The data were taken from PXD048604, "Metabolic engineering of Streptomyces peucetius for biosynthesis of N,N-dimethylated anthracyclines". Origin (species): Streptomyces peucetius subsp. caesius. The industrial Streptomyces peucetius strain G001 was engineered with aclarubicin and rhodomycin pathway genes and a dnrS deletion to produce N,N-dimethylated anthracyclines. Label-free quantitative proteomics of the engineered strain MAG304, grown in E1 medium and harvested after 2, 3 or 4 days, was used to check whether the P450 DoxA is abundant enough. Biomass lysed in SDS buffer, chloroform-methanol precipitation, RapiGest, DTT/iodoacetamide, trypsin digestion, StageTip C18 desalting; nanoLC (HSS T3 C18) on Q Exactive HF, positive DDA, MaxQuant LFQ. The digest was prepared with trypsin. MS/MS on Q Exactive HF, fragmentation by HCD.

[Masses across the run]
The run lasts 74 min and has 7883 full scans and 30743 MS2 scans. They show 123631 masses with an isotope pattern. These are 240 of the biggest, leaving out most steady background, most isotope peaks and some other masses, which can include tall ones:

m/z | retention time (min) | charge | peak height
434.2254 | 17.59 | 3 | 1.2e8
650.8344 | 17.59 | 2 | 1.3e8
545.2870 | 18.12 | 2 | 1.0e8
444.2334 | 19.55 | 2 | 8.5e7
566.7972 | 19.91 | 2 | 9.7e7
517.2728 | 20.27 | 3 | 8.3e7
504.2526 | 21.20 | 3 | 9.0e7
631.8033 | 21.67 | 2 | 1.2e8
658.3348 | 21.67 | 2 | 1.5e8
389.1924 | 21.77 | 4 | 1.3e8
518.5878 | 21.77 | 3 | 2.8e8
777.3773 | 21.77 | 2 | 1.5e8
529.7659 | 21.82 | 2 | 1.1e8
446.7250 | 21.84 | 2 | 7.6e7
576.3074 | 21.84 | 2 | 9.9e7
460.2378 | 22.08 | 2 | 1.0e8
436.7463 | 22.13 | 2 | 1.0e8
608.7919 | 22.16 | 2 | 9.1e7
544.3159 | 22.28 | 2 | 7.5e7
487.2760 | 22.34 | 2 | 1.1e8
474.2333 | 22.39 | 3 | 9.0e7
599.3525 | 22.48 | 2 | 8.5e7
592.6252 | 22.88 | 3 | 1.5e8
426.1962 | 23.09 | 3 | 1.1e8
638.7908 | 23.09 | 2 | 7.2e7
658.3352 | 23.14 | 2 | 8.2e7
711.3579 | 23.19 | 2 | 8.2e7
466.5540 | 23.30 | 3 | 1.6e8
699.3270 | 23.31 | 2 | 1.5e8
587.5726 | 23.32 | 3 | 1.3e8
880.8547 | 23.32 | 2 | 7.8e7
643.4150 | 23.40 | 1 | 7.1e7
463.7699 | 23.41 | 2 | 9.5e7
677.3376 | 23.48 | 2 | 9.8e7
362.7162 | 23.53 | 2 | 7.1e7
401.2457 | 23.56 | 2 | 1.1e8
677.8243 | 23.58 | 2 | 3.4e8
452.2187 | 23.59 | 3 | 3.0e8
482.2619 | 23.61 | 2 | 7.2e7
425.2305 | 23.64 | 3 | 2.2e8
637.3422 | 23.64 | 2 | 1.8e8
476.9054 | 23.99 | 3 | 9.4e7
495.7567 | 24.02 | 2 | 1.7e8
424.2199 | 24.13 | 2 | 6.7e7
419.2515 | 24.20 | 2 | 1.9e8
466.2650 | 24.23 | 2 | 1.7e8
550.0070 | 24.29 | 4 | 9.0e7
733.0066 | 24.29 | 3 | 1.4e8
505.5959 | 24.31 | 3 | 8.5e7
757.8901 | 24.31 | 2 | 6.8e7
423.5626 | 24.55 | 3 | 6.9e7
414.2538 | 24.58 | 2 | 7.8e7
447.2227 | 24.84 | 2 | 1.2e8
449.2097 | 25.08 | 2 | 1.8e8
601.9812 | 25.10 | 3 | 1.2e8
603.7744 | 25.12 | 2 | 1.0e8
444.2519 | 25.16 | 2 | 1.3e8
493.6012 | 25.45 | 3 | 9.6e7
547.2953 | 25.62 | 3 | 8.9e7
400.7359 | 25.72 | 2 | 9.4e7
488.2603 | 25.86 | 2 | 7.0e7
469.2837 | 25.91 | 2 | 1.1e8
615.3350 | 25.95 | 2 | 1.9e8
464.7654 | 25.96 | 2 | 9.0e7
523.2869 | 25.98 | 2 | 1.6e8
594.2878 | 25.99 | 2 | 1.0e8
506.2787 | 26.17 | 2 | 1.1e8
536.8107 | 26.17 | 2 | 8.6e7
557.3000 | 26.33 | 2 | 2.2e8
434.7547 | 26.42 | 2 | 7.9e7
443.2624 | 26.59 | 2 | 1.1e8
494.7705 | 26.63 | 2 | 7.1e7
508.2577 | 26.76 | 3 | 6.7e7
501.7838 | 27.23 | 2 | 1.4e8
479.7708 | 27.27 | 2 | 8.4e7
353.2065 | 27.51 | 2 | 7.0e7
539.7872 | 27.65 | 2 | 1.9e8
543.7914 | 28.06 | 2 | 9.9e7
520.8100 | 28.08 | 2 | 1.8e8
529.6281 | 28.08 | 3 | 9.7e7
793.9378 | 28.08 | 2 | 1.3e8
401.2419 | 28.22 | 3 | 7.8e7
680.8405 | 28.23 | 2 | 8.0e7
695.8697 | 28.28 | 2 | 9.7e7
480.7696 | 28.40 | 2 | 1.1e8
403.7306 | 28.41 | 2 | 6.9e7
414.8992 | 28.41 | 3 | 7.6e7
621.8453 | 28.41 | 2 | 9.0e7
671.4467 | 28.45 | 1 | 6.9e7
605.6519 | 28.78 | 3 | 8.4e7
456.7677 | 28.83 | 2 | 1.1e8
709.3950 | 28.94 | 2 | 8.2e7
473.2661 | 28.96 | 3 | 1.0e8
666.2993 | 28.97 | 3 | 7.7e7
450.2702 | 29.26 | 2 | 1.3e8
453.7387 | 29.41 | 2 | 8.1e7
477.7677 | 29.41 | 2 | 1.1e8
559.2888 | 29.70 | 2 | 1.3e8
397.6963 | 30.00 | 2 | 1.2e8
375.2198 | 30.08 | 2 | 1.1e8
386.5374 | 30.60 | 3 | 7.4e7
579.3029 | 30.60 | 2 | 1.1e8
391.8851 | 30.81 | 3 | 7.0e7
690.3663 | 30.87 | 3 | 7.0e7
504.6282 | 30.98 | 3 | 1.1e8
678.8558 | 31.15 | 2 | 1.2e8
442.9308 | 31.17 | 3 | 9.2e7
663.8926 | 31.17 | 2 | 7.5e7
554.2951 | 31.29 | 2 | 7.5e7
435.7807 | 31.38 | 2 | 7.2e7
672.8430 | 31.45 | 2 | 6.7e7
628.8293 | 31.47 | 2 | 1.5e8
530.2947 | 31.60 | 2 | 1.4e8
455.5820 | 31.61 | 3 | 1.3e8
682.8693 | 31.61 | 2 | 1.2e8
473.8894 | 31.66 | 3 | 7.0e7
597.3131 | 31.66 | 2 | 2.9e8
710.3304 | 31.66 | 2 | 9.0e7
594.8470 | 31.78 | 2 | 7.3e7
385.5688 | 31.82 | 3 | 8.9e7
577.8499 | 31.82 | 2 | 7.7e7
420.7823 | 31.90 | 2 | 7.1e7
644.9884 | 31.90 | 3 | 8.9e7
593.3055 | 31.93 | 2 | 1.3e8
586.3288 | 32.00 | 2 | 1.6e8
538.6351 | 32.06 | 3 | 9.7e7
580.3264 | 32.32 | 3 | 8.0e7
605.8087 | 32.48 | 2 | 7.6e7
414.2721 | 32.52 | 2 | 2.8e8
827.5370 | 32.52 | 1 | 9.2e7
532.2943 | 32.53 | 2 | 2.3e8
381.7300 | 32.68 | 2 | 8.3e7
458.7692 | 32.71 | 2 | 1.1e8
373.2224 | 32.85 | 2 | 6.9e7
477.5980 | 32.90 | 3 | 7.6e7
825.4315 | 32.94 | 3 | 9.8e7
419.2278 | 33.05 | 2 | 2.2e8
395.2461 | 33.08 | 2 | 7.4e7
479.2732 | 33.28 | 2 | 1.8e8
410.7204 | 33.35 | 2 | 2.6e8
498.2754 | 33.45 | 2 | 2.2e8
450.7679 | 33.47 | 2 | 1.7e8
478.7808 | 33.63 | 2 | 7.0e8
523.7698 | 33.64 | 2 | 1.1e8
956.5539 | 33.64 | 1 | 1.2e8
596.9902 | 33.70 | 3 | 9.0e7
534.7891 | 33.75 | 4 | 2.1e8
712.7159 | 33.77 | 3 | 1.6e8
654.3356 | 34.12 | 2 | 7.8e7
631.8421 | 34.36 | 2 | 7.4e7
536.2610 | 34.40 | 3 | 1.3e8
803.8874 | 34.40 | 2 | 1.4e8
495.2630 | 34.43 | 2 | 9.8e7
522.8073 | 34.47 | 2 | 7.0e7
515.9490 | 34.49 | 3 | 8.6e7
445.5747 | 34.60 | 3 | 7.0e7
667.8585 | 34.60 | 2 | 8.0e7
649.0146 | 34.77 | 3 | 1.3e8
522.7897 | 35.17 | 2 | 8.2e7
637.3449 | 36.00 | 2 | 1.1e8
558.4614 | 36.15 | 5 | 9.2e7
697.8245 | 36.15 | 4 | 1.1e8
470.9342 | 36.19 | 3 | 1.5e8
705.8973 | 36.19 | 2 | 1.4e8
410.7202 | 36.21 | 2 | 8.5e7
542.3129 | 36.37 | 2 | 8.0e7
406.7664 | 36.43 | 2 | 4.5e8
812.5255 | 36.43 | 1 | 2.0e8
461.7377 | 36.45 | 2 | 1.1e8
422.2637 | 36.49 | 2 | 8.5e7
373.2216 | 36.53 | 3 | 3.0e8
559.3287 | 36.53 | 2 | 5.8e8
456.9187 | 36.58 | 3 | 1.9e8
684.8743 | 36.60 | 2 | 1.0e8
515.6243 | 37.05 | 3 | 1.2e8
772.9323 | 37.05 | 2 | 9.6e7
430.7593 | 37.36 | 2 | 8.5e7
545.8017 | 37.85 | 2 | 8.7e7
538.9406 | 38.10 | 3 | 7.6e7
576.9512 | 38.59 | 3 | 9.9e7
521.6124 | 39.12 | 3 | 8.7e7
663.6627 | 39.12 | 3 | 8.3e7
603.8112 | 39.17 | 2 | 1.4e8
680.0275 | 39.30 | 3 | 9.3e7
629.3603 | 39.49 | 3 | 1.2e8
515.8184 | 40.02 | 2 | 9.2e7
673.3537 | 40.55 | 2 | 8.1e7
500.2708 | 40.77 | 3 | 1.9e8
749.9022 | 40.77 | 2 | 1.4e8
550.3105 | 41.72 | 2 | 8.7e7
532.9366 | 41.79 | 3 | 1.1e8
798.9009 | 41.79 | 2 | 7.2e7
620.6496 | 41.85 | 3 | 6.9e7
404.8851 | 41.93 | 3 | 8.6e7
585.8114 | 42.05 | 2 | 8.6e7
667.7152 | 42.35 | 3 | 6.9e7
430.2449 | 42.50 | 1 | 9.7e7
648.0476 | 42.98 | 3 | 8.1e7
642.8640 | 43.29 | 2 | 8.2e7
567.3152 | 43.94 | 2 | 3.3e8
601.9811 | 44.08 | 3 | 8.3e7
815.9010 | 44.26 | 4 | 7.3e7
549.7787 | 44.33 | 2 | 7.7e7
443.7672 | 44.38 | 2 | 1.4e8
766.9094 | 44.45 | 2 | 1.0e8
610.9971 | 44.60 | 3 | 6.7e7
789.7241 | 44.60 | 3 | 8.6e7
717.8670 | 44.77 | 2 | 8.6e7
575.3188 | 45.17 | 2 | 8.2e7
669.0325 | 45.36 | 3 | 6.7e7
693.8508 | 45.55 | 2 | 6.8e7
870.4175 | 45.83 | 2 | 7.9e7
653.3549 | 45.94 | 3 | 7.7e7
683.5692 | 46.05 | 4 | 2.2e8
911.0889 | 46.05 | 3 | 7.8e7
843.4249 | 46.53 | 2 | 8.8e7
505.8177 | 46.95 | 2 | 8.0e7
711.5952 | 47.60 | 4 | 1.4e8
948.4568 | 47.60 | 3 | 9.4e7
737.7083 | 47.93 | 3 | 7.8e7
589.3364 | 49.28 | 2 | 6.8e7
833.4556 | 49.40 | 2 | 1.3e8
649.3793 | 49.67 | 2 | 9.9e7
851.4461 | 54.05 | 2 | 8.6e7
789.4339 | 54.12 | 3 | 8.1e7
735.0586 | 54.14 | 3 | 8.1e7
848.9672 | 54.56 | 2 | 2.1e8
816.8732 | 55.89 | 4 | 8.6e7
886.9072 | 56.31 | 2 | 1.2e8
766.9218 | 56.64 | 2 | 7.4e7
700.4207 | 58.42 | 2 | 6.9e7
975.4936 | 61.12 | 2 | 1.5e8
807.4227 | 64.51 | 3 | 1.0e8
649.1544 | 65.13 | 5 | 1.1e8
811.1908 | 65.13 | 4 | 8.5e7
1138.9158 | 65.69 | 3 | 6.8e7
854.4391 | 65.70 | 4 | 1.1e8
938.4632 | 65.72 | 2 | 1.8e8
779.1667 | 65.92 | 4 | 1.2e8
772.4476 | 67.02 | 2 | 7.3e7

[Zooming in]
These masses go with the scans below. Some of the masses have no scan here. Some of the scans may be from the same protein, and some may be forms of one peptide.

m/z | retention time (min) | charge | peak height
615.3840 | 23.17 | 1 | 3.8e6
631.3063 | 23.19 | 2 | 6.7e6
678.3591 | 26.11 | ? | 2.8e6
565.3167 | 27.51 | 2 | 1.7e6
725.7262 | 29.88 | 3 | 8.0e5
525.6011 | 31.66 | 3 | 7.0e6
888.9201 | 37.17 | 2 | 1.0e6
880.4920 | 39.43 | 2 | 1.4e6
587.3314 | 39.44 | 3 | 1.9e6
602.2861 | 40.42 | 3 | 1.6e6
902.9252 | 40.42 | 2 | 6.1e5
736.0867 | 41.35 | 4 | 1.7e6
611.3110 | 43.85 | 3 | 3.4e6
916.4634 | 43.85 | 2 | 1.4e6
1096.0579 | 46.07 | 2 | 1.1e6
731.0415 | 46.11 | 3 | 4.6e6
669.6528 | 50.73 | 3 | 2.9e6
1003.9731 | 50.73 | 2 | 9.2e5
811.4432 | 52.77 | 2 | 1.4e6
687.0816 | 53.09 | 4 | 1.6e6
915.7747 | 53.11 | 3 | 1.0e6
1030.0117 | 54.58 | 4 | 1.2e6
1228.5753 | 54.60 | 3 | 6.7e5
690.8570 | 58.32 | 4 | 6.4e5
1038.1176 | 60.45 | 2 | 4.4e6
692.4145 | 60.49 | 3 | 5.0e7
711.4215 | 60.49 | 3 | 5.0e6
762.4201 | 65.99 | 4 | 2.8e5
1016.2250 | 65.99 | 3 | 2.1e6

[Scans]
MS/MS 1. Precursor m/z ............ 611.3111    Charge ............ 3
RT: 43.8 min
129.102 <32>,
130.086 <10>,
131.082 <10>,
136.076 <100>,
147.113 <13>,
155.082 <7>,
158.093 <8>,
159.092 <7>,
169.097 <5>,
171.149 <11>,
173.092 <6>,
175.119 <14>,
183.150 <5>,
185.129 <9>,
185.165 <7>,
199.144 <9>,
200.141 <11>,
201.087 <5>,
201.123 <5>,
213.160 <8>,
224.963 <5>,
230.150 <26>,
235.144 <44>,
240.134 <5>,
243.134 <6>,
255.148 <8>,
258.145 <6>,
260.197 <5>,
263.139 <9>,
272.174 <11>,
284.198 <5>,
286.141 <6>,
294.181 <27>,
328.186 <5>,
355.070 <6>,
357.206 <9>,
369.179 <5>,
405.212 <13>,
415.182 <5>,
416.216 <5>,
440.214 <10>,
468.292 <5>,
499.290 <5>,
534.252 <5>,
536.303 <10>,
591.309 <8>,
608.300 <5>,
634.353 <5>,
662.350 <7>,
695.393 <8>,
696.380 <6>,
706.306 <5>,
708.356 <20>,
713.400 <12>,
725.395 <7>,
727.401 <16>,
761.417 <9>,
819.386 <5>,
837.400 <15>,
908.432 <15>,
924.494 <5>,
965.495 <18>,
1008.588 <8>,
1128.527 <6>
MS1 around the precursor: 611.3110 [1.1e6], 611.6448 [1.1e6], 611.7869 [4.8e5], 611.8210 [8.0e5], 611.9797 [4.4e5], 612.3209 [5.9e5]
Leading candidate: YVAKELGYAEGDIEFK, probability 99%
Ions assigned: 147.11 -> y1, 294.18 -> y2, 536.30 -> y4, 708.36 -> y6, 837.40 -> y7, 908.43 -> y8, 1128.53 -> y10, 263.14 -> b2, 591.31 -> b5, 761.42 -> b7, 924.49 -> b8, 129.10 -> y1-H2O, 130.09 -> y1-NH3, 405.21 -> y3-H2O, 819.39 -> y7-H2O, 235.14 -> a2, 173.09 -> int(AE-CO), 200.14 -> int(AK), 201.09 -> int(AE), 230.15 -> int(KE-CO), 240.13 -> int(KE-H2O), 243.13 -> int(EL), 258.15 -> int(KE), 286.14 -> int(GDI), 415.18 -> int(EGDI), 136.08 -> imm Y

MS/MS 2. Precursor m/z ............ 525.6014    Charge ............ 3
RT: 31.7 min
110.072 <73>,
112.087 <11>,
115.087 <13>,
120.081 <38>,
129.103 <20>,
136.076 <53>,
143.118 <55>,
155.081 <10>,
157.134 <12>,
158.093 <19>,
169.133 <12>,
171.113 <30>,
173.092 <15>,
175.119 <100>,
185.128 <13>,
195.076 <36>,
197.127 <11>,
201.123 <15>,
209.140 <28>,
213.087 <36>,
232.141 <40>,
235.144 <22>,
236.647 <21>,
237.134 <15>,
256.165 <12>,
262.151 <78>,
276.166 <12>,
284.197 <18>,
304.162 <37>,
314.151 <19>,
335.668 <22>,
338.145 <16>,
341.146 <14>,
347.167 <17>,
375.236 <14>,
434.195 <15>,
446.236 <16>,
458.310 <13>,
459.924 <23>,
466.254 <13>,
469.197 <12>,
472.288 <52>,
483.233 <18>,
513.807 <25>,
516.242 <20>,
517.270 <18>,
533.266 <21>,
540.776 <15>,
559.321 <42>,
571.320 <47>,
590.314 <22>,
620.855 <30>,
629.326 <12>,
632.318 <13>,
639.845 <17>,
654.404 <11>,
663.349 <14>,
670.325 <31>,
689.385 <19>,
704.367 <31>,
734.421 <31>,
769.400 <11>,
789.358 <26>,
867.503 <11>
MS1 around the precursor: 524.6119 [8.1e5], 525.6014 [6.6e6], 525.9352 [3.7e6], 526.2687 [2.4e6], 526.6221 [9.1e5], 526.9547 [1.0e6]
Leading candidate: no peptide assigned

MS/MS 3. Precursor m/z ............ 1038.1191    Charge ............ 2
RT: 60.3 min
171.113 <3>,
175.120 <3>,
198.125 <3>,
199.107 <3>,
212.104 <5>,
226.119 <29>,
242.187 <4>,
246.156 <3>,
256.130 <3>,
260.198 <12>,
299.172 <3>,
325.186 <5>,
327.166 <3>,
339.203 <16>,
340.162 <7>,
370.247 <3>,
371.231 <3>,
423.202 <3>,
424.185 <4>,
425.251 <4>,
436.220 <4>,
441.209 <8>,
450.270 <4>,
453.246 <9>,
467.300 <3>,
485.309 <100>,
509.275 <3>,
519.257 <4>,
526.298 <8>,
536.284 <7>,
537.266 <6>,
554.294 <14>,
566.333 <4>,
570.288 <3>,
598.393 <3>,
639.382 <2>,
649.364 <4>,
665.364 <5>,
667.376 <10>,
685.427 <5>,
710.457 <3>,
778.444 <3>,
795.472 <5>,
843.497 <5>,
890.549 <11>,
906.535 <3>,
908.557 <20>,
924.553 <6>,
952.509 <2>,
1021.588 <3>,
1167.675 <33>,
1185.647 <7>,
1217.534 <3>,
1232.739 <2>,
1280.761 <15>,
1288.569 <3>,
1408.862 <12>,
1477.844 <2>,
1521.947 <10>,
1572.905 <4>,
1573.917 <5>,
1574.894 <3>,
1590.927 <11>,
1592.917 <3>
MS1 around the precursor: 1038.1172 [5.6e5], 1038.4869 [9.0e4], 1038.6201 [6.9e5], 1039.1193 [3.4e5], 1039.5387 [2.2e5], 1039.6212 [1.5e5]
Leading candidate: TPGANIIKLPNISASIPQLK, probability 99%
Ions assigned: 260.20 -> y2, 485.31 -> y4, 598.39 -> y5, 685.43 -> y6, 843.50 -> y8, 1167.68 -> y11, 1280.76 -> y12, 1408.86 -> y13, 1521.95 -> y14, 199.11 -> b2, 256.13 -> b3, 327.17 -> b4, 441.21 -> b5, 554.29 -> b6, 667.38 -> b7, 795.47 -> b8, 908.56 -> b9, 1232.74 -> b12, 1477.84 -> b15, 1590.93 -> b16, 242.19 -> y2-H2O, 370.25 -> y3-H2O, 371.23 -> y3-NH3, 467.30 -> y4-H2O, 423.20 -> b5-H2O, 424.19 -> b5-NH3, 536.28 -> b6-H2O, 537.27 -> b6-NH3, 649.36 -> b7-H2O, 778.44 -> b8-NH3, 890.55 -> b9-H2O, 1572.91 -> b16-H2O, 1573.92 -> b16-NH3, 171.11 -> a2, 299.17 -> a4, 526.30 -> a6, 639.38 -> a7, 198.13 -> int(PQ-CO), 212.10 -> int(PN), 226.12 -> int(PQ), 325.19 -> int(LPN), 339.20 -> int(IPQ), 340.16 -> int(PGAN), 453.25 -> int(PGANI), 566.33 -> int(PGANII), 570.29 -> int(PNISAS)

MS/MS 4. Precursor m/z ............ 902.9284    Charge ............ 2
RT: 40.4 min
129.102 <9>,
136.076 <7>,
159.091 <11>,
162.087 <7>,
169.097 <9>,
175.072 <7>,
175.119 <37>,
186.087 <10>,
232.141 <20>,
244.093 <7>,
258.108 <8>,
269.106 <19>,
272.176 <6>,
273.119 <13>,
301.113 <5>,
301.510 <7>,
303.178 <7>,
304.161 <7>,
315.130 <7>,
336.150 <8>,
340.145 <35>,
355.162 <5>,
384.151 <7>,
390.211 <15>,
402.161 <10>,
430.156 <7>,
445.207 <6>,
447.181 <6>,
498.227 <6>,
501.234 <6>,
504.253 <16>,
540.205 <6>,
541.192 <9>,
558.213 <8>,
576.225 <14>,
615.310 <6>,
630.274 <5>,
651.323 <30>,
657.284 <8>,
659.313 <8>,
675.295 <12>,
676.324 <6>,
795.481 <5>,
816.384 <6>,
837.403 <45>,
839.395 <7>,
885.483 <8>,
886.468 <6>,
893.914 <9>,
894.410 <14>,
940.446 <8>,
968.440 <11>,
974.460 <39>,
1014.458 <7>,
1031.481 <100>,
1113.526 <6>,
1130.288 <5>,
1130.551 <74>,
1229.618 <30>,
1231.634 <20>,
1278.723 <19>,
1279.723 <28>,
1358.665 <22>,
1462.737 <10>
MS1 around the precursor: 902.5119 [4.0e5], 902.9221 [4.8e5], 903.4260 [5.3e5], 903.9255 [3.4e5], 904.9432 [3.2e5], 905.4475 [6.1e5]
Leading candidate: SSSGQEVVGHWFNSQR, probability 99%
Ions assigned: 175.12 -> y1, 303.18 -> y2, 390.21 -> y3, 504.25 -> y4, 651.32 -> y5, 837.40 -> y6, 974.46 -> y7, 1031.48 -> y8, 1130.55 -> y9, 1229.62 -> y10, 615.31 -> y10^2, 1358.67 -> y11, 175.07 -> b2, 447.18 -> b5, 576.23 -> b6, 675.30 -> b7, 968.44 -> b10, 1014.46 -> y8-NH3, 1113.53 -> y9-NH3, 244.09 -> b3-H2O, 301.11 -> b4-H2O, 430.16 -> b5-NH3, 558.21 -> b6-H2O, 657.28 -> b7-H2O, 940.45 -> a10, 893.91 -> prec-H2O^2, 894.41 -> prec-NH3^2, 186.09 -> int(GQ), 258.11 -> int(QE), 273.12 -> int(SGQ), 315.13 -> int(GQE), 402.16 -> int(SGQE), 159.09 -> imm W

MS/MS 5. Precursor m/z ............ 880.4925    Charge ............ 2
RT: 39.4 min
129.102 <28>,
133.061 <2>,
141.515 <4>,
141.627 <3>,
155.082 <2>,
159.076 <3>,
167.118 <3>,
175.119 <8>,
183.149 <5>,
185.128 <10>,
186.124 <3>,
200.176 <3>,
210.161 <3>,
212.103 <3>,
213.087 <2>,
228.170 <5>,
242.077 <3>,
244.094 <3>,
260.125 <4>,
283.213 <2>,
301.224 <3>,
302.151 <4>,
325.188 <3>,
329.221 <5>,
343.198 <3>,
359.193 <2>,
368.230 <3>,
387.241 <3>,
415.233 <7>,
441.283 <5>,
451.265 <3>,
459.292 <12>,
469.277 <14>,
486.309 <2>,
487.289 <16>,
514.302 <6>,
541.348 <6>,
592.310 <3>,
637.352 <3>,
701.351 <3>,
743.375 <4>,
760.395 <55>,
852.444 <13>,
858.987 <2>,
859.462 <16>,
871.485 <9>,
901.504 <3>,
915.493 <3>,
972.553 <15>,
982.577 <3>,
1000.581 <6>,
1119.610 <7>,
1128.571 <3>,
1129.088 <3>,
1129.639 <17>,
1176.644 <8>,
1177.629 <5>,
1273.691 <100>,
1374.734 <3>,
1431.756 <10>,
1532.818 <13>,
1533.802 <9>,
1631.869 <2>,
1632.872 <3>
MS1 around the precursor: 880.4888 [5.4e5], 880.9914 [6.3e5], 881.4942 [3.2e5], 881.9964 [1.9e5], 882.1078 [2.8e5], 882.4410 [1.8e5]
Leading candidate: KVTGTPGFLVPAGGTTTR, probability 99%
Ions assigned: 175.12 -> y1, 592.31 -> y6, 760.40 -> y8, 859.46 -> y9, 972.55 -> y10, 1119.61 -> y11, 1176.64 -> y12, 1273.69 -> y13, 637.35 -> y13^2, 1374.73 -> y14, 1431.76 -> y15, 1532.82 -> y16, 1631.87 -> y17, 228.17 -> b2, 329.22 -> b3, 487.29 -> b5, 901.50 -> b9, 451.27 -> b9^2, 1000.58 -> b10, 743.38 -> y8-NH3, 210.16 -> b2-H2O, 368.23 -> b4-H2O, 469.28 -> b5-H2O, 982.58 -> b10-H2O, 200.18 -> a2, 301.22 -> a3, 459.29 -> a5, 871.49 -> prec-H2O^2, 155.08 -> int(PG), 159.08 -> int(TG), 260.13 -> int(TGT), 302.15 -> int(PGF), 325.19 -> int(VPAG), 359.19 -> int(VTGT), 415.23 -> int(PGFL), 514.30 -> int(PGFLV), 1632.87 -> y17+i

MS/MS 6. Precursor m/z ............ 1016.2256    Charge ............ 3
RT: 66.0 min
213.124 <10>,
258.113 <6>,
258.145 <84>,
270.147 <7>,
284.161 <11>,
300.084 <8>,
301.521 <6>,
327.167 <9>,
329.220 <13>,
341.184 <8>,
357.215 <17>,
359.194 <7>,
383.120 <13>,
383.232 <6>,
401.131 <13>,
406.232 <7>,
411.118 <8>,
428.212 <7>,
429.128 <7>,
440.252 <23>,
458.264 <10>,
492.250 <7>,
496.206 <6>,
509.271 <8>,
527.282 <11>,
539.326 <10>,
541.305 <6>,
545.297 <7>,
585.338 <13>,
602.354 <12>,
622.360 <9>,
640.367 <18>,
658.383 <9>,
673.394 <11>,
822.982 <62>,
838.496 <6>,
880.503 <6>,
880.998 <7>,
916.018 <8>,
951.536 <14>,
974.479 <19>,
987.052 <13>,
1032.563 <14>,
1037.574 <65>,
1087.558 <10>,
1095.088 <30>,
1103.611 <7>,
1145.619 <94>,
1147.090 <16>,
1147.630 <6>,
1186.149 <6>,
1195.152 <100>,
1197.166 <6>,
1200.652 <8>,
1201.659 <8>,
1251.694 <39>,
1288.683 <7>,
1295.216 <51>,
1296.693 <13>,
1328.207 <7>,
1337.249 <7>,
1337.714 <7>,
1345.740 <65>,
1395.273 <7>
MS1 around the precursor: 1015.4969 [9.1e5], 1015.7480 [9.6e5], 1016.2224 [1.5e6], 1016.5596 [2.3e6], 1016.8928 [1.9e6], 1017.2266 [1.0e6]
Leading candidate: SGLVTSLVTDTAAADLLLNAAPNPRPALER, probability 90%
Ions assigned: 585.34 -> y5, 838.50 -> y7, 822.98 -> y15^2, 880.50 -> y16^2, 916.02 -> y17^2, 951.54 -> y18^2, 987.05 -> y19^2, 1037.57 -> y20^2, 1095.09 -> y21^2, 1195.15 -> y23^2, 1251.69 -> y24^2, 1295.22 -> y25^2, 1345.74 -> y26^2, 1395.27 -> y27^2, 258.15 -> b3, 357.22 -> b4, 458.26 -> b5, 545.30 -> b6, 658.38 -> b7, 1145.62 -> b12, 1032.56 -> y9-NH3, 1103.61 -> y10-NH3, 1288.68 -> y12-NH3, 1186.15 -> y23-H2O^2, 440.25 -> b5-H2O, 527.28 -> b6-H2O, 640.37 -> b7-H2O, 329.22 -> a4, 881.00 -> y16^2+i

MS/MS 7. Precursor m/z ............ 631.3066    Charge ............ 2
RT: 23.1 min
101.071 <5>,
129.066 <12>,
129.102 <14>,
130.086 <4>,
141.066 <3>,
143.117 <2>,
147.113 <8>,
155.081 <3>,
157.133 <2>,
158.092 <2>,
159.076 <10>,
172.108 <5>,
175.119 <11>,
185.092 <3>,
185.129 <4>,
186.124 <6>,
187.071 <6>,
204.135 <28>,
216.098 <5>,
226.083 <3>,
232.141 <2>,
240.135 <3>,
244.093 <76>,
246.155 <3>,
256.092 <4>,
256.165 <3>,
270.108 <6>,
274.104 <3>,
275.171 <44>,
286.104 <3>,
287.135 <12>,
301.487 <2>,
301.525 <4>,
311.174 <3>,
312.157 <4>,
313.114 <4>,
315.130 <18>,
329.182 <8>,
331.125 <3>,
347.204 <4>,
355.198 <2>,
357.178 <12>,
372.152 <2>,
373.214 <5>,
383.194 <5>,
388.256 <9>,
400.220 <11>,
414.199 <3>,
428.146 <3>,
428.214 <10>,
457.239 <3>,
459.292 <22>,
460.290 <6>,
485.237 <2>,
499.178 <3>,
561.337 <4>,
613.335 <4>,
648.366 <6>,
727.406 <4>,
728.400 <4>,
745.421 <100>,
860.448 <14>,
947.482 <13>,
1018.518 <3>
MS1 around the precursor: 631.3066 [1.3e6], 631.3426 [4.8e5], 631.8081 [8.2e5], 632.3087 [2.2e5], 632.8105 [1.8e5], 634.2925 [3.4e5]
Leading candidate: AGDASDPSTLTAR, probability 99%
Ions assigned: 175.12 -> y1, 246.16 -> y2, 347.20 -> y3, 460.29 -> y4, 561.34 -> y5, 648.37 -> y6, 745.42 -> y7, 373.21 -> y7^2, 860.45 -> y8, 947.48 -> y9, 1018.52 -> y10, 129.07 -> b2, 244.09 -> b3, 315.13 -> b4, 158.09 -> y1-NH3, 727.41 -> y7-H2O, 728.40 -> y7-NH3, 226.08 -> b3-H2O, 499.18 -> b6-H2O, 101.07 -> a2, 216.10 -> a3, 287.14 -> a4, 141.07 -> int(AS-H2O), 159.08 -> int(AS), 185.09 -> int(PS), 187.07 -> int(DA), 256.09 -> int(DAS-H2O), 274.10 -> int(DAS), 331.13 -> int(GDAS)

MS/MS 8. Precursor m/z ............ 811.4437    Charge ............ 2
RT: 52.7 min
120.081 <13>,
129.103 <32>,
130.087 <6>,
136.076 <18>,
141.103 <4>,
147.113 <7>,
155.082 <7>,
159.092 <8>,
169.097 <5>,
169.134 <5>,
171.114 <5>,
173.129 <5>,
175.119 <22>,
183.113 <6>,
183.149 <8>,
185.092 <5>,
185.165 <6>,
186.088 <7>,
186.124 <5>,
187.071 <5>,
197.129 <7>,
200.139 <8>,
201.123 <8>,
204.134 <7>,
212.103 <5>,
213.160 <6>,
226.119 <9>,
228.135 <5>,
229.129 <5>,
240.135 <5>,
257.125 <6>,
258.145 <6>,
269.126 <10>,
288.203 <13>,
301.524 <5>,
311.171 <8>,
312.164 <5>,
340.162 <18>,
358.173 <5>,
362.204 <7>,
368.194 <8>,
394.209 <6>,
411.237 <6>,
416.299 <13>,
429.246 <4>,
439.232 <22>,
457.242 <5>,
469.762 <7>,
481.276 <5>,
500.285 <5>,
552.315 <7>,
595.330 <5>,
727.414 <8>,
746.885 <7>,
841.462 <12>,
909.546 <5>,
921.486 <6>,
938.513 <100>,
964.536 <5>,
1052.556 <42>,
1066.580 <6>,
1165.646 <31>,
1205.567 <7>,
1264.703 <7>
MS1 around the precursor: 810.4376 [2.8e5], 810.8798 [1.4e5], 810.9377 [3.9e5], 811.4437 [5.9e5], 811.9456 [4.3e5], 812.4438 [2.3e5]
Leading candidate: AGGATVLNPPMLRPEV, probability 99%
Ions assigned: 500.29 -> y4, 841.46 -> y7, 938.51 -> y8, 469.76 -> y8^2, 1052.56 -> y9, 1165.65 -> y10, 1264.70 -> y11, 186.09 -> b3, 257.13 -> b4, 358.17 -> b5, 457.24 -> b6, 921.49 -> y8-NH3, 340.16 -> b5-H2O, 439.23 -> b6-H2O, 552.32 -> b7-H2O, 229.13 -> a4, 429.25 -> a6, 173.13 -> int(TV-CO), 183.11 -> int(TV-H2O), 185.17 -> int(VL-CO), 200.14 -> int(LN-CO), 201.12 -> int(TV), 212.10 -> int(NP), 213.16 -> int(VL), 228.14 -> int(LN)

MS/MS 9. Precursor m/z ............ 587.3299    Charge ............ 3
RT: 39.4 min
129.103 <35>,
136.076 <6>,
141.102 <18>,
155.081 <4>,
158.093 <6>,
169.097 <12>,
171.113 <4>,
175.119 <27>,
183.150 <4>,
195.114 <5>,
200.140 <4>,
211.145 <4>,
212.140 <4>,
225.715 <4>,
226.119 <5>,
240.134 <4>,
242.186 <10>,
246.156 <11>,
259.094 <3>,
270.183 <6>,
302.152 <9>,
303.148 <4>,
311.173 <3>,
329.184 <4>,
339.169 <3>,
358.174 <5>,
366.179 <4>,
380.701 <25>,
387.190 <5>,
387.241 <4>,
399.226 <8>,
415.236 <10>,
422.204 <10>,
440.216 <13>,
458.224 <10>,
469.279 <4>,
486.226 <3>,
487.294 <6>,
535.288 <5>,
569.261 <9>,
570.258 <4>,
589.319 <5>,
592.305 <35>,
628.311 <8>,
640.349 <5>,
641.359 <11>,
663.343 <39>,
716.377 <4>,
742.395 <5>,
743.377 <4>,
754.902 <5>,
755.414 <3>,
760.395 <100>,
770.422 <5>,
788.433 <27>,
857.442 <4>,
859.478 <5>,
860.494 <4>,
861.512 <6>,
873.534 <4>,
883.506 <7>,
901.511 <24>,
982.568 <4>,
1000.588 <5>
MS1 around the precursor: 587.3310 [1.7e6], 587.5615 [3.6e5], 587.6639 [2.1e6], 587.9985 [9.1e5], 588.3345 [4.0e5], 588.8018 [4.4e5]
The same neutral mass as scan 5, at another charge and at about the same time. Recurring here: that scan's b5, b9, b10, y1, y6, y8 and y9.
Leading candidate: KVTGTPGFLVPAGGTTTR, probability 99%
Ions assigned: 175.12 -> y1, 535.29 -> y5, 592.31 -> y6, 663.34 -> y7, 760.40 -> y8, 380.70 -> y8^2, 859.48 -> y9, 716.38 -> y15^2, 487.29 -> b5, 641.36 -> b7, 788.43 -> b8, 901.51 -> b9, 1000.59 -> b10, 158.09 -> y1-NH3, 742.40 -> y8-H2O, 743.38 -> y8-NH3, 211.15 -> b2-NH3, 469.28 -> b5-H2O, 770.42 -> b8-H2O, 883.51 -> b9-H2O, 982.57 -> b10-H2O, 141.10 -> int(PA-CO), 155.08 -> int(PG), 169.10 -> int(PA), 226.12 -> int(PAG), 302.15 -> int(PGF), 415.24 -> int(PGFL)

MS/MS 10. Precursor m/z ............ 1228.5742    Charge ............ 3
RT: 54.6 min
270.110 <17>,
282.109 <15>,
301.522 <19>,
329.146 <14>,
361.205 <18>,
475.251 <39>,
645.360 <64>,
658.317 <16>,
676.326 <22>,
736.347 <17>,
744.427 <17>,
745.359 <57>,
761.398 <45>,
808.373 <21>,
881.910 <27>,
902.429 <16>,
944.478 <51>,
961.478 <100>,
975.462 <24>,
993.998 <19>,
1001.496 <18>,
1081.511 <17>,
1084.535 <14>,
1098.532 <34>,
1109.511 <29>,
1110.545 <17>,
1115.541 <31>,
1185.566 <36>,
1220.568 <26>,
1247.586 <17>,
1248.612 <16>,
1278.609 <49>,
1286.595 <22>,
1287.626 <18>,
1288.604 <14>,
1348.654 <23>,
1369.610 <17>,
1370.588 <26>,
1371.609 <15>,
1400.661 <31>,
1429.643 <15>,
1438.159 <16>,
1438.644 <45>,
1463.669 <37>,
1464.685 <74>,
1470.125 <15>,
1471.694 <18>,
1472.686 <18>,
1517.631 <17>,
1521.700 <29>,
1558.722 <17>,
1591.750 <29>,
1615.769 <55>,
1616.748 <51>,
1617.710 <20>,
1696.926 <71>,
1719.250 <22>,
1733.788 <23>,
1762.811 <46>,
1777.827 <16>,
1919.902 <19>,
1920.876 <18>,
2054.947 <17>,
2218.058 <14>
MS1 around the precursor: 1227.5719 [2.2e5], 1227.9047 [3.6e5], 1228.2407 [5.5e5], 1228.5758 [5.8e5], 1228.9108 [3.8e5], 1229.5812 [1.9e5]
Leading candidate: LSTSGTFIHGNYWGPDSVFGSANTSHGC(+57.02)VGLNDVK isolated at M+2, probability 99%
Ions assigned: 361.21 -> y3, 475.25 -> y4, 645.36 -> y6, 744.43 -> y7, 961.48 -> y9, 1098.53 -> y10, 1185.57 -> y11, 1286.60 -> y12, 1400.66 -> y13, 1471.69 -> y14, 736.35 -> y14^2, 1558.72 -> y15, 1615.77 -> y16, 808.37 -> y16^2, 1762.81 -> y17, 881.91 -> y17^2, 2218.06 -> y22, 1109.51 -> y22^2, 1369.61 -> y26^2, 1438.16 -> y27^2, 944.48 -> b9, 1001.50 -> b10, 1115.54 -> b11, 1278.61 -> b12, 1464.69 -> b13, 1521.70 -> b14, 1733.79 -> b16, 1919.90 -> b18, 1081.51 -> y10-NH3, 1429.64 -> y27-NH3^2, 676.33 -> b7-H2O, 270.11 -> int(GPD), 329.15 -> int(NDV), 1472.69 -> y14+i

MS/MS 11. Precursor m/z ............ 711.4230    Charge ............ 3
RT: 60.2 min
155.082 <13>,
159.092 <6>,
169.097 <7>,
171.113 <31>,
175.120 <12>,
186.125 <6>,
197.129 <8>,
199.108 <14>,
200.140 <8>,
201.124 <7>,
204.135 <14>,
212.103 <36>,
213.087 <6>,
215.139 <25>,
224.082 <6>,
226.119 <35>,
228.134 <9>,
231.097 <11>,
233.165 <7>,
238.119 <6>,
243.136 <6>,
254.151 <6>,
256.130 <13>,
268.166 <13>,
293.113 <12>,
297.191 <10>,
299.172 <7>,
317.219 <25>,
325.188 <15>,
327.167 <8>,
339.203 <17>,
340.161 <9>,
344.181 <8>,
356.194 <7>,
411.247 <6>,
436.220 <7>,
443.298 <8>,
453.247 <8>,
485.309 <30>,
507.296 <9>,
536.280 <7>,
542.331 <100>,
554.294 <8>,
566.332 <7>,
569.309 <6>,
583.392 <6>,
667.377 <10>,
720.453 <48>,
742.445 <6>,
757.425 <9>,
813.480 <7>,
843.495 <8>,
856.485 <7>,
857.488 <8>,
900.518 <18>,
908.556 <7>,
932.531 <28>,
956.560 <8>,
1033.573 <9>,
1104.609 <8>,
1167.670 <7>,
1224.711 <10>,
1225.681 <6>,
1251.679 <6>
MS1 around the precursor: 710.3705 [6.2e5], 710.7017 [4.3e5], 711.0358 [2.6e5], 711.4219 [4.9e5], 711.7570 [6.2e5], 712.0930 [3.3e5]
Leading candidate: no reliable match

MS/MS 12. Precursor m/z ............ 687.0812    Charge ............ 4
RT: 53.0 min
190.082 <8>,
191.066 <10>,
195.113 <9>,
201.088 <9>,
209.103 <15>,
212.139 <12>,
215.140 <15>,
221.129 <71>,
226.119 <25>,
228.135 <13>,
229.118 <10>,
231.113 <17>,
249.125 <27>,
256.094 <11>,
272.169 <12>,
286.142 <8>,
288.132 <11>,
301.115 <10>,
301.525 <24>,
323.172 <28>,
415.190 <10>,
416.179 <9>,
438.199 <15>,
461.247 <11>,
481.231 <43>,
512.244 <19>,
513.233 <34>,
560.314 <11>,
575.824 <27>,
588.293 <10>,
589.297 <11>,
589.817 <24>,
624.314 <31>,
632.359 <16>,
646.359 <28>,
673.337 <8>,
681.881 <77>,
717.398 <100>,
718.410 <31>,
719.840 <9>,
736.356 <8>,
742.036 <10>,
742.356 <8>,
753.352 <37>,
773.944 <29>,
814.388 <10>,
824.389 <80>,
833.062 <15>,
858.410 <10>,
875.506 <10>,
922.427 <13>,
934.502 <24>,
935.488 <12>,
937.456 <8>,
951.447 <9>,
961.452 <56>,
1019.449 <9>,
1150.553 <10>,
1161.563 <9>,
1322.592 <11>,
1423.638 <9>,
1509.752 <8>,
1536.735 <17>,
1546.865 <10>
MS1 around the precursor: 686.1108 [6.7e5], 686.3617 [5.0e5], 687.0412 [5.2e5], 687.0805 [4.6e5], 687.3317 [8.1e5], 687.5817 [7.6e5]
Leading candidate: FTGSEIASRFPDFDTIHAEYTGQR, probability 90%
Ions assigned: 461.25 -> y4, 624.31 -> y5, 753.35 -> y6, 824.39 -> y7, 961.45 -> y8, 481.23 -> y8^2, 588.29 -> y10^2, 742.04 -> y19^3, 833.06 -> y22^3, 249.13 -> b2, 231.11 -> b2-H2O, 288.13 -> b3-H2O, 719.84 -> b13-NH3^2, 221.13 -> a2

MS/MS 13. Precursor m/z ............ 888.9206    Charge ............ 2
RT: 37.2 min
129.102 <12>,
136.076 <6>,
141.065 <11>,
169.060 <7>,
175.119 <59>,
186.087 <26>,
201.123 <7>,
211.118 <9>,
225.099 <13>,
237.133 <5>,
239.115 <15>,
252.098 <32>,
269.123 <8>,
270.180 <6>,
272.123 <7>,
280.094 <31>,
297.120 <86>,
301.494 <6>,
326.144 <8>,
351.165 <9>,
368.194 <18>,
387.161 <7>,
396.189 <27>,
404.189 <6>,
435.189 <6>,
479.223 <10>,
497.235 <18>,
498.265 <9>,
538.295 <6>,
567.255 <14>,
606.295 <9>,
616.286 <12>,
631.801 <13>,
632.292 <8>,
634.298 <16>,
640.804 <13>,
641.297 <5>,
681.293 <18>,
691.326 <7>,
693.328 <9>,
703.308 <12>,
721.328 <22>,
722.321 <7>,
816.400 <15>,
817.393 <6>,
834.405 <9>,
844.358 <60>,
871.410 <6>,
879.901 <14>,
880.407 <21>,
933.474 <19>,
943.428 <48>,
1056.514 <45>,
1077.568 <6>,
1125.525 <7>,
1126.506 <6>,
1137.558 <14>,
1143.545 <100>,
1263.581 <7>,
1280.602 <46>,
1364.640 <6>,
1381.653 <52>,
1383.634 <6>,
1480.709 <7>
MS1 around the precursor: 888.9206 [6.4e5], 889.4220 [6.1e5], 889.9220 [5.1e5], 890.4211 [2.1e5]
Leading candidate: no reliable match

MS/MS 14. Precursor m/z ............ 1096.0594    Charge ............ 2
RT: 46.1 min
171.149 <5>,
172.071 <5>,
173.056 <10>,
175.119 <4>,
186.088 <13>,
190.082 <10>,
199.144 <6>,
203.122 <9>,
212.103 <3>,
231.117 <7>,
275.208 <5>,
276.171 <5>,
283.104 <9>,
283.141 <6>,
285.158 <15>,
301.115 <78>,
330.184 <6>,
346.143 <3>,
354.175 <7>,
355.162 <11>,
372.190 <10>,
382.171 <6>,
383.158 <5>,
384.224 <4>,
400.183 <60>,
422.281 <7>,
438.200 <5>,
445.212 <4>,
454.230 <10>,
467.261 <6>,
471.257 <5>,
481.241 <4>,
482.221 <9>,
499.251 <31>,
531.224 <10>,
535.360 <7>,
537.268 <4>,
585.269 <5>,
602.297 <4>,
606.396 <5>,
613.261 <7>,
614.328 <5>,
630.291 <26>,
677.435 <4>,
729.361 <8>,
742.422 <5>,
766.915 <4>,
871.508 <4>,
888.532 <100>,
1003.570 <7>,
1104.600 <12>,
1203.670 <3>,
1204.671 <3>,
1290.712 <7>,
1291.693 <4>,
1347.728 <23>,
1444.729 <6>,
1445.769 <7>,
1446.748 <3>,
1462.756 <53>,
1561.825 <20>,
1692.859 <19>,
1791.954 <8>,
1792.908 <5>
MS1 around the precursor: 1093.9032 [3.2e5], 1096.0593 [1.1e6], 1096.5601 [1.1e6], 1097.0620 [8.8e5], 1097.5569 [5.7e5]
Leading candidate: DGQVVMVN(+0.98)GSVTDPNAALFKK, probability 99%
Ions assigned: 275.21 -> y2, 422.28 -> y3, 535.36 -> y4, 606.40 -> y5, 677.44 -> y6, 888.53 -> y8, 1104.60 -> y10, 1203.67 -> y11, 1290.71 -> y12, 1347.73 -> y13, 1462.76 -> y14, 1561.83 -> y15, 1692.86 -> y16, 173.06 -> b2, 301.12 -> b3, 400.18 -> b4, 499.25 -> b5, 630.29 -> b6, 729.36 -> b7, 871.51 -> y8-NH3, 283.10 -> b3-H2O, 382.17 -> b4-H2O, 383.16 -> b4-NH3, 481.24 -> b5-H2O, 482.22 -> b5-NH3, 613.26 -> b6-NH3, 372.19 -> a4, 471.26 -> a5, 602.30 -> a6, 171.15 -> int(VV-CO), 186.09 -> int(GQ), 199.14 -> int(VV), 203.12 -> int(VM-CO), 212.10 -> int(PN), 231.12 -> int(VM), 276.17 -> int(FK), 283.14 -> int(PNA), 285.16 -> int(GQV), 330.18 -> int(VVM), 346.14 -> int(MVN(+0.98)), 354.18 -> int(PNAA), 384.22 -> int(GQVV), 445.21 -> int(VMVN(+0.98)), 467.26 -> int(PNAAL), 614.33 -> int(PNAALF), 1204.67 -> y11+i

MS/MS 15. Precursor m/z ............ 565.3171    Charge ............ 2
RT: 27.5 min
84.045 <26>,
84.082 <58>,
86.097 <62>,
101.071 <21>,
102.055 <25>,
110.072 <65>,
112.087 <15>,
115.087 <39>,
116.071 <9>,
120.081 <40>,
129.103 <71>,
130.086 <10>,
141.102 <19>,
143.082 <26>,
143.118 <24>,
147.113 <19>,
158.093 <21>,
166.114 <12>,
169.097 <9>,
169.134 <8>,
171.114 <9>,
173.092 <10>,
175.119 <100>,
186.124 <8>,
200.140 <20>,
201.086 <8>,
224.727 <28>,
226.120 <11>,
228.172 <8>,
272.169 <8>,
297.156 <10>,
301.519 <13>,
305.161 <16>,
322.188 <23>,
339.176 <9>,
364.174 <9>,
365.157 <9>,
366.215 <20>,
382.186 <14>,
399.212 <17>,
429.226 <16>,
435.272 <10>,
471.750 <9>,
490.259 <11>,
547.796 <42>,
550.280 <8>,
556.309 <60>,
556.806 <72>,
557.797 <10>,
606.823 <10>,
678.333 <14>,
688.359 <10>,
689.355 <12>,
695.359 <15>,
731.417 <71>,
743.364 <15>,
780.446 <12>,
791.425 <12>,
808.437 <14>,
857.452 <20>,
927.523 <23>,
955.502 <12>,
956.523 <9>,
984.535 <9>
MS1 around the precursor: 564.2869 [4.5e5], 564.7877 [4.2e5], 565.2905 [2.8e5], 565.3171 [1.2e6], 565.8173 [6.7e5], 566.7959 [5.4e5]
Leading candidate: QGGRPAQLFR, probability 90%
Ions assigned: 175.12 -> y1, 322.19 -> y2, 435.27 -> y3, 731.42 -> y6, 366.22 -> y6^2, 399.21 -> b4, 695.36 -> b7, 808.44 -> b8, 305.16 -> y2-NH3, 927.52 -> y8-NH3, 984.54 -> y9-NH3, 382.19 -> b4-NH3, 550.28 -> b6-NH3, 678.33 -> b7-NH3, 339.18 -> b7-H2O^2, 791.43 -> b8-NH3, 101.07 -> a1, 158.09 -> a2, 780.45 -> a8, 556.31 -> prec-H2O^2, 556.81 -> prec-NH3^2, 141.10 -> int(PA-CO), 169.10 -> int(PA), 297.16 -> int(PAQ), 84.05 -> imm Q-NH3, 86.10 -> imm L/I, 112.09 -> imm R-NH3, 120.08 -> imm F

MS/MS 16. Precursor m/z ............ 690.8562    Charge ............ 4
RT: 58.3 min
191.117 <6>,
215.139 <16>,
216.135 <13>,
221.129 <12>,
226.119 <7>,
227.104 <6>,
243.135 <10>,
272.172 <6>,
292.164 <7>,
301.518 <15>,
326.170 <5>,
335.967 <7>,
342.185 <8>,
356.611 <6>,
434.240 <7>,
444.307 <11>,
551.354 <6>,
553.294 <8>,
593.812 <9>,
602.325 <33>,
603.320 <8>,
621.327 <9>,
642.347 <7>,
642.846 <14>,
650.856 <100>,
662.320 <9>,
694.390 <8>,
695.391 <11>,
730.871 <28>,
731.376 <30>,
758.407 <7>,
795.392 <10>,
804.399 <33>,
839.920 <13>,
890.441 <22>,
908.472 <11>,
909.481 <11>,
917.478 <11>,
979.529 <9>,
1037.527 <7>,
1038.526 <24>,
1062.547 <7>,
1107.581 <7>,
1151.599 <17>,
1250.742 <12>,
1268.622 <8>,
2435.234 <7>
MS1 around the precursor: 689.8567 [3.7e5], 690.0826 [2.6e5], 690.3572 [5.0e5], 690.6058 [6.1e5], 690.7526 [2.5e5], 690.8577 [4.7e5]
Leading candidate: SKIEYSSLATAFC(+57.02)PPEFTVGELRR isolated at M+2, probability 90%
Ions assigned: 444.31 -> y3, 602.33 -> y10^2, 650.86 -> y11^2, 434.24 -> y11^3, 730.87 -> y12^2, 804.40 -> y13^2, 839.92 -> y14^2, 890.44 -> y15^2, 216.14 -> b2, 621.33 -> b5, 795.39 -> b7, 908.47 -> b8, 1151.60 -> b11, 593.81 -> y10-NH3^2, 642.35 -> y11-NH3^2, 603.32 -> b5-H2O, 1062.55 -> b10-H2O, 215.14 -> int(IE-CO), 227.10 -> int(PE), 243.14 -> int(IE), 642.85 -> y11-NH3^2+i, 731.38 -> y12^2+i, 909.48 -> b8+i

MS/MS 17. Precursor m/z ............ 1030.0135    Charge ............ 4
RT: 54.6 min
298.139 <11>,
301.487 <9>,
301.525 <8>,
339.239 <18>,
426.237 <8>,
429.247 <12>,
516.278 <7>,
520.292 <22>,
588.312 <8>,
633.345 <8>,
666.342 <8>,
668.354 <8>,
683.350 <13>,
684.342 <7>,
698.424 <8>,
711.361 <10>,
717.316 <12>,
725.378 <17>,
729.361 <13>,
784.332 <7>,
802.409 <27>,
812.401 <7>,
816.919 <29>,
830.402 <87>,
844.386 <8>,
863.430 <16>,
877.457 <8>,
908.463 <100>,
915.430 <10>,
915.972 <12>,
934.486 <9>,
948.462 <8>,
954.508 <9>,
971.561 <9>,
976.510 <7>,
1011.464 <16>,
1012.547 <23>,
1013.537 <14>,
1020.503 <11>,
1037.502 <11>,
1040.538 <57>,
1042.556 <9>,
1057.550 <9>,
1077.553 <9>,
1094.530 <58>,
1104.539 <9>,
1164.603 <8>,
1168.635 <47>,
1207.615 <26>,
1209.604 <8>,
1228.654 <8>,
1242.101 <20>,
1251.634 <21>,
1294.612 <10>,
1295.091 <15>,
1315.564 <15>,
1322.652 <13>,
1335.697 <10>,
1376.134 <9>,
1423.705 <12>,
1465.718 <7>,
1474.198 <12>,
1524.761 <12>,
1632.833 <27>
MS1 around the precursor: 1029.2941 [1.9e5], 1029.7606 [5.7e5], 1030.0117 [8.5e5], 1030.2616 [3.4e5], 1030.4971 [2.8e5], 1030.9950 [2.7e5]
Leading candidate: ARESESGLPIKPVYGPADQEGWDPAEKLGEPGAYPFTR isolated at M+2, probability 90%
Ions assigned: 520.29 -> y4, 683.35 -> y5, 908.46 -> y8, 1037.50 -> y9, 1094.53 -> y10, 1207.62 -> y11, 1335.70 -> y12, 668.35 -> y12^2, 1632.83 -> y15, 816.92 -> y15^2, 844.39 -> y23^3, 1294.61 -> y24^2, 1376.13 -> y25^2, 1474.20 -> y27^2, 717.32 -> b7, 830.40 -> b8, 1040.54 -> b10, 1168.64 -> b11, 633.35 -> b12^2, 934.49 -> b18^2, 1242.10 -> b23^2, 812.40 -> b8-H2O, 802.41 -> a8, 1012.55 -> a10, 298.14 -> int(PAE), 339.24 -> int(PIK), 426.24 -> int(PAEK), 698.42 -> int(PIKPVY)

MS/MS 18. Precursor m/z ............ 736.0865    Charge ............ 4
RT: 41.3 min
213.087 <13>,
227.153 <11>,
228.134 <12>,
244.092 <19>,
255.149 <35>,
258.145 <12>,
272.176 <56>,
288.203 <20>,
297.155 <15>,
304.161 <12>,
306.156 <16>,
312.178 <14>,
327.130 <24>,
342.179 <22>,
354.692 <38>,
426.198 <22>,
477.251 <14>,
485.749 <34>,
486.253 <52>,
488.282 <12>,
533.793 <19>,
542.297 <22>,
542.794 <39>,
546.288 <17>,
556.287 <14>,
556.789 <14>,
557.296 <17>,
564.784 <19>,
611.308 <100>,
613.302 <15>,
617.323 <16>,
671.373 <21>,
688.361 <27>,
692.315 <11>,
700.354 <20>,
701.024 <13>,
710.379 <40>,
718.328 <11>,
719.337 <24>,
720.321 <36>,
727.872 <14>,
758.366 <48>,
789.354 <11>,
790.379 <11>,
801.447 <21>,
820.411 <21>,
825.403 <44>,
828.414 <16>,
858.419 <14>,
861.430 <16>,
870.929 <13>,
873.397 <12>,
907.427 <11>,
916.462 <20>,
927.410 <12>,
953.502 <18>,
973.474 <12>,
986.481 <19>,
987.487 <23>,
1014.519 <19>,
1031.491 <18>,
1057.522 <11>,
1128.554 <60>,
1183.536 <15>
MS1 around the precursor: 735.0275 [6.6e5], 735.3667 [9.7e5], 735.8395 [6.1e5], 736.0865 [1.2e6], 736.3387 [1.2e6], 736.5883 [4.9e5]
Leading candidate: MN(+0.98)GATVGFTDDDGKGEYDIKDVPHAMR isolated at M+1, probability 90%
Ions assigned: 306.16 -> y2, 611.31 -> y5, 710.38 -> y6, 825.40 -> y7, 953.50 -> y8, 477.25 -> y8^2, 533.79 -> y9^2, 858.42 -> y15^2, 973.47 -> y17^2, 1183.54 -> y21^2, 789.35 -> y21^3, 907.43 -> y16-NH3^2, 244.09 -> int(N(+0.98)GA), 258.15 -> int(TVG)

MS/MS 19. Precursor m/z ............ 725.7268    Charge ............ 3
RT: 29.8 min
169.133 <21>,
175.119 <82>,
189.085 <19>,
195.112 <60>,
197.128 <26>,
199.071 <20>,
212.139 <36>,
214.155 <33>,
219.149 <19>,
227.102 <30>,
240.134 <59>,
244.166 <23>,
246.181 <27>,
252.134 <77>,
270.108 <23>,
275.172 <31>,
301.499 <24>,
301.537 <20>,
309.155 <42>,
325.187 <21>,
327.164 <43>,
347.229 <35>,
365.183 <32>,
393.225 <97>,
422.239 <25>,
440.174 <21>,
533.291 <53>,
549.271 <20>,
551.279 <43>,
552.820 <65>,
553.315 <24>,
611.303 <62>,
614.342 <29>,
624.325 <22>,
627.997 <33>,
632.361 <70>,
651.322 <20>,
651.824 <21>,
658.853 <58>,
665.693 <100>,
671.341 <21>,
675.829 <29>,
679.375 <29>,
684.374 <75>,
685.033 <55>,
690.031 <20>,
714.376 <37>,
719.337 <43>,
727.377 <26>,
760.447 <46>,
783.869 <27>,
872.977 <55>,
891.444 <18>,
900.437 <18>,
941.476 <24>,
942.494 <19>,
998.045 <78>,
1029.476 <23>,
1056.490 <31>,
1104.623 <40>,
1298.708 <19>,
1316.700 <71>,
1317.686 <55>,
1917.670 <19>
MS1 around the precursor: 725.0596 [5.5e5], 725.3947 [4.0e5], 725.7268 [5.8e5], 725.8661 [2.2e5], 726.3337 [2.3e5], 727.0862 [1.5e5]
Leading candidate: unknown

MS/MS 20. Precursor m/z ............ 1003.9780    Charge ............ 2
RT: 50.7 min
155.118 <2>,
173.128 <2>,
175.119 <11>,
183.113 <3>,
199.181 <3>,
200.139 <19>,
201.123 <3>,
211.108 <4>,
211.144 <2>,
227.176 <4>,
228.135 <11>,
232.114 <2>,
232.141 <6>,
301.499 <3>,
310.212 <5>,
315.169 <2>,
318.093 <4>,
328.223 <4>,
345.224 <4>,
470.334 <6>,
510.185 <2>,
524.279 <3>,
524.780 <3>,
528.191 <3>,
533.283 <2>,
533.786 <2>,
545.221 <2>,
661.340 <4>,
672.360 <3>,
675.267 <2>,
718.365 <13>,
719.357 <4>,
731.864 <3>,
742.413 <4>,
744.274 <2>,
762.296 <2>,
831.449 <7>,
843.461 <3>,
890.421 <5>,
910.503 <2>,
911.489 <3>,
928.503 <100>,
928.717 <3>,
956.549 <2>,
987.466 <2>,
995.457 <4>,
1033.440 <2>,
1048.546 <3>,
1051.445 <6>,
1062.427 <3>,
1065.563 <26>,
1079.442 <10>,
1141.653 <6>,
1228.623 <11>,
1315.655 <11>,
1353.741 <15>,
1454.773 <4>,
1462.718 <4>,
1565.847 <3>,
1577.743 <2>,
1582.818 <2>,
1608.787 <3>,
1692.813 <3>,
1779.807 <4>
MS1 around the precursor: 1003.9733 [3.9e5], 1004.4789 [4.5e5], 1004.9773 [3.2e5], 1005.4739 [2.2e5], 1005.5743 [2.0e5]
Leading candidate: NLSDDFSYHPLGGC(+57.02)VLGR, probability 99%
Ions assigned: 175.12 -> y1, 232.14 -> y2, 345.22 -> y3, 661.34 -> y6, 718.37 -> y7, 831.45 -> y8, 928.50 -> y9, 1065.56 -> y10, 533.28 -> y10^2, 1228.62 -> y11, 1315.66 -> y12, 1462.72 -> y13, 731.86 -> y13^2, 1577.74 -> y14, 1779.81 -> y16, 228.14 -> b2, 315.17 -> b3, 545.22 -> b5, 1079.44 -> b9, 1048.55 -> y10-NH3, 211.11 -> b2-NH3, 528.19 -> b5-NH3, 675.27 -> b6-NH3, 762.30 -> b7-NH3, 1062.43 -> b9-NH3, 200.14 -> a2, 1051.45 -> a9, 995.46 -> prec-NH3^2, 173.13 -> int(LS-CO), 183.11 -> int(LS-H2O), 201.12 -> int(LS), 211.14 -> int(PL), 318.09 -> int(SDD), 533.79 -> y10^2+i

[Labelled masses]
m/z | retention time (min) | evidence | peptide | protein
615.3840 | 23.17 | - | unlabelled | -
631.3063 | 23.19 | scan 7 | AGDASDPSTLTAR | -
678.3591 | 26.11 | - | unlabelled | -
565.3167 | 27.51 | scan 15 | QGGRPAQLFR | NUDIX hydrolase (A0ABY6IGS0)
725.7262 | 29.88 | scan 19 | unlabelled | -
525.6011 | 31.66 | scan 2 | unlabelled | -
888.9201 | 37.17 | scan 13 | unlabelled | -
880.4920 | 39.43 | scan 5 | KVTGTPGFLVPAGGTTTR | NUDIX hydrolase (A0ABY6IGS0)
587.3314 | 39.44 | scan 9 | KVTGTPGFLVPAGGTTTR | NUDIX hydrolase (A0ABY6IGS0)
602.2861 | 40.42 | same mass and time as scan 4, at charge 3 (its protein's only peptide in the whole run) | SSSGQEVVGHWFNSQR | Ig-like domain-containing protein (A0ABY6IAQ6) (rests on one peptide)
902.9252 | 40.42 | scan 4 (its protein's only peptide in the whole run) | SSSGQEVVGHWFNSQR | Ig-like domain-containing protein (A0ABY6IAQ6) (rests on one peptide)
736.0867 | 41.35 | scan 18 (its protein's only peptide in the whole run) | MN(+0.98)GATVGFTDDDGKGEYDIKDVPHAMR isolated at M+1 | Ig-like domain-containing protein (A0ABY6IAQ6) (rests on one peptide)
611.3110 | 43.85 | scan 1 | YVAKELGYAEGDIEFK | -
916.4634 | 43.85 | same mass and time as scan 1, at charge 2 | YVAKELGYAEGDIEFK | -
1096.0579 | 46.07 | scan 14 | DGQVVMVN(+0.98)GSVTDPNAALFKK | -
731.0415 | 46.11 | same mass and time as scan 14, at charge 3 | DGQVVMVN(+0.98)GSVTDPNAALFKK | -
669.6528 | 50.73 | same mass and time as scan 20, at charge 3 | NLSDDFSYHPLGGC(+57.02)VLGR | -
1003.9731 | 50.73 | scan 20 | NLSDDFSYHPLGGC(+57.02)VLGR | -
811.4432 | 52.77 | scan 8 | AGGATVLNPPMLRPEV | NUDIX hydrolase (A0ABY6IGS0)
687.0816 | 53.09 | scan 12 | FTGSEIASRFPDFDTIHAEYTGQR | -
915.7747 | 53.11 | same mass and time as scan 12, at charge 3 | FTGSEIASRFPDFDTIHAEYTGQR | -
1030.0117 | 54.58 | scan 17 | ARESESGLPIKPVYGPADQEGWDPAEKLGEPGAYPFTR isolated at M+2 | -
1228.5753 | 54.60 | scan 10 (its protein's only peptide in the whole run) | LSTSGTFIHGNYWGPDSVFGSANTSHGC(+57.02)VGLNDVK isolated at M+2 | Ig-like domain-containing protein (A0ABY6IAQ6) (rests on one peptide)
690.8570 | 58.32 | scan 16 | SKIEYSSLATAFC(+57.02)PPEFTVGELRR isolated at M+2 | NUDIX hydrolase (A0ABY6IGS0)
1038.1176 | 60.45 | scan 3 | TPGANIIKLPNISASIPQLK | -
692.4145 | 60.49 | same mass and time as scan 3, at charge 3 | TPGANIIKLPNISASIPQLK | -
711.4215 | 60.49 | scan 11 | unlabelled | -
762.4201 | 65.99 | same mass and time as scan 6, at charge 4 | SGLVTSLVTDTAAADLLLNAAPNPRPALER | -
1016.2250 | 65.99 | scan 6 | SGLVTSLVTDTAAADLLLNAAPNPRPALER | -

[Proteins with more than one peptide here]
- Scans 4, 10 and 18: 3 peptides of Ig-like domain-containing protein (OGH68_23120, A0ABY6IAQ6). These scans cover residues 196-211 and 307-368 of its 422 residues.
- Scans 5, 8, 9, 15 and 16: 4 peptides of NUDIX hydrolase (OGH68_27780, A0ABY6IGS0). These scans cover residues 170-193 and 211-254 of its 254 residues.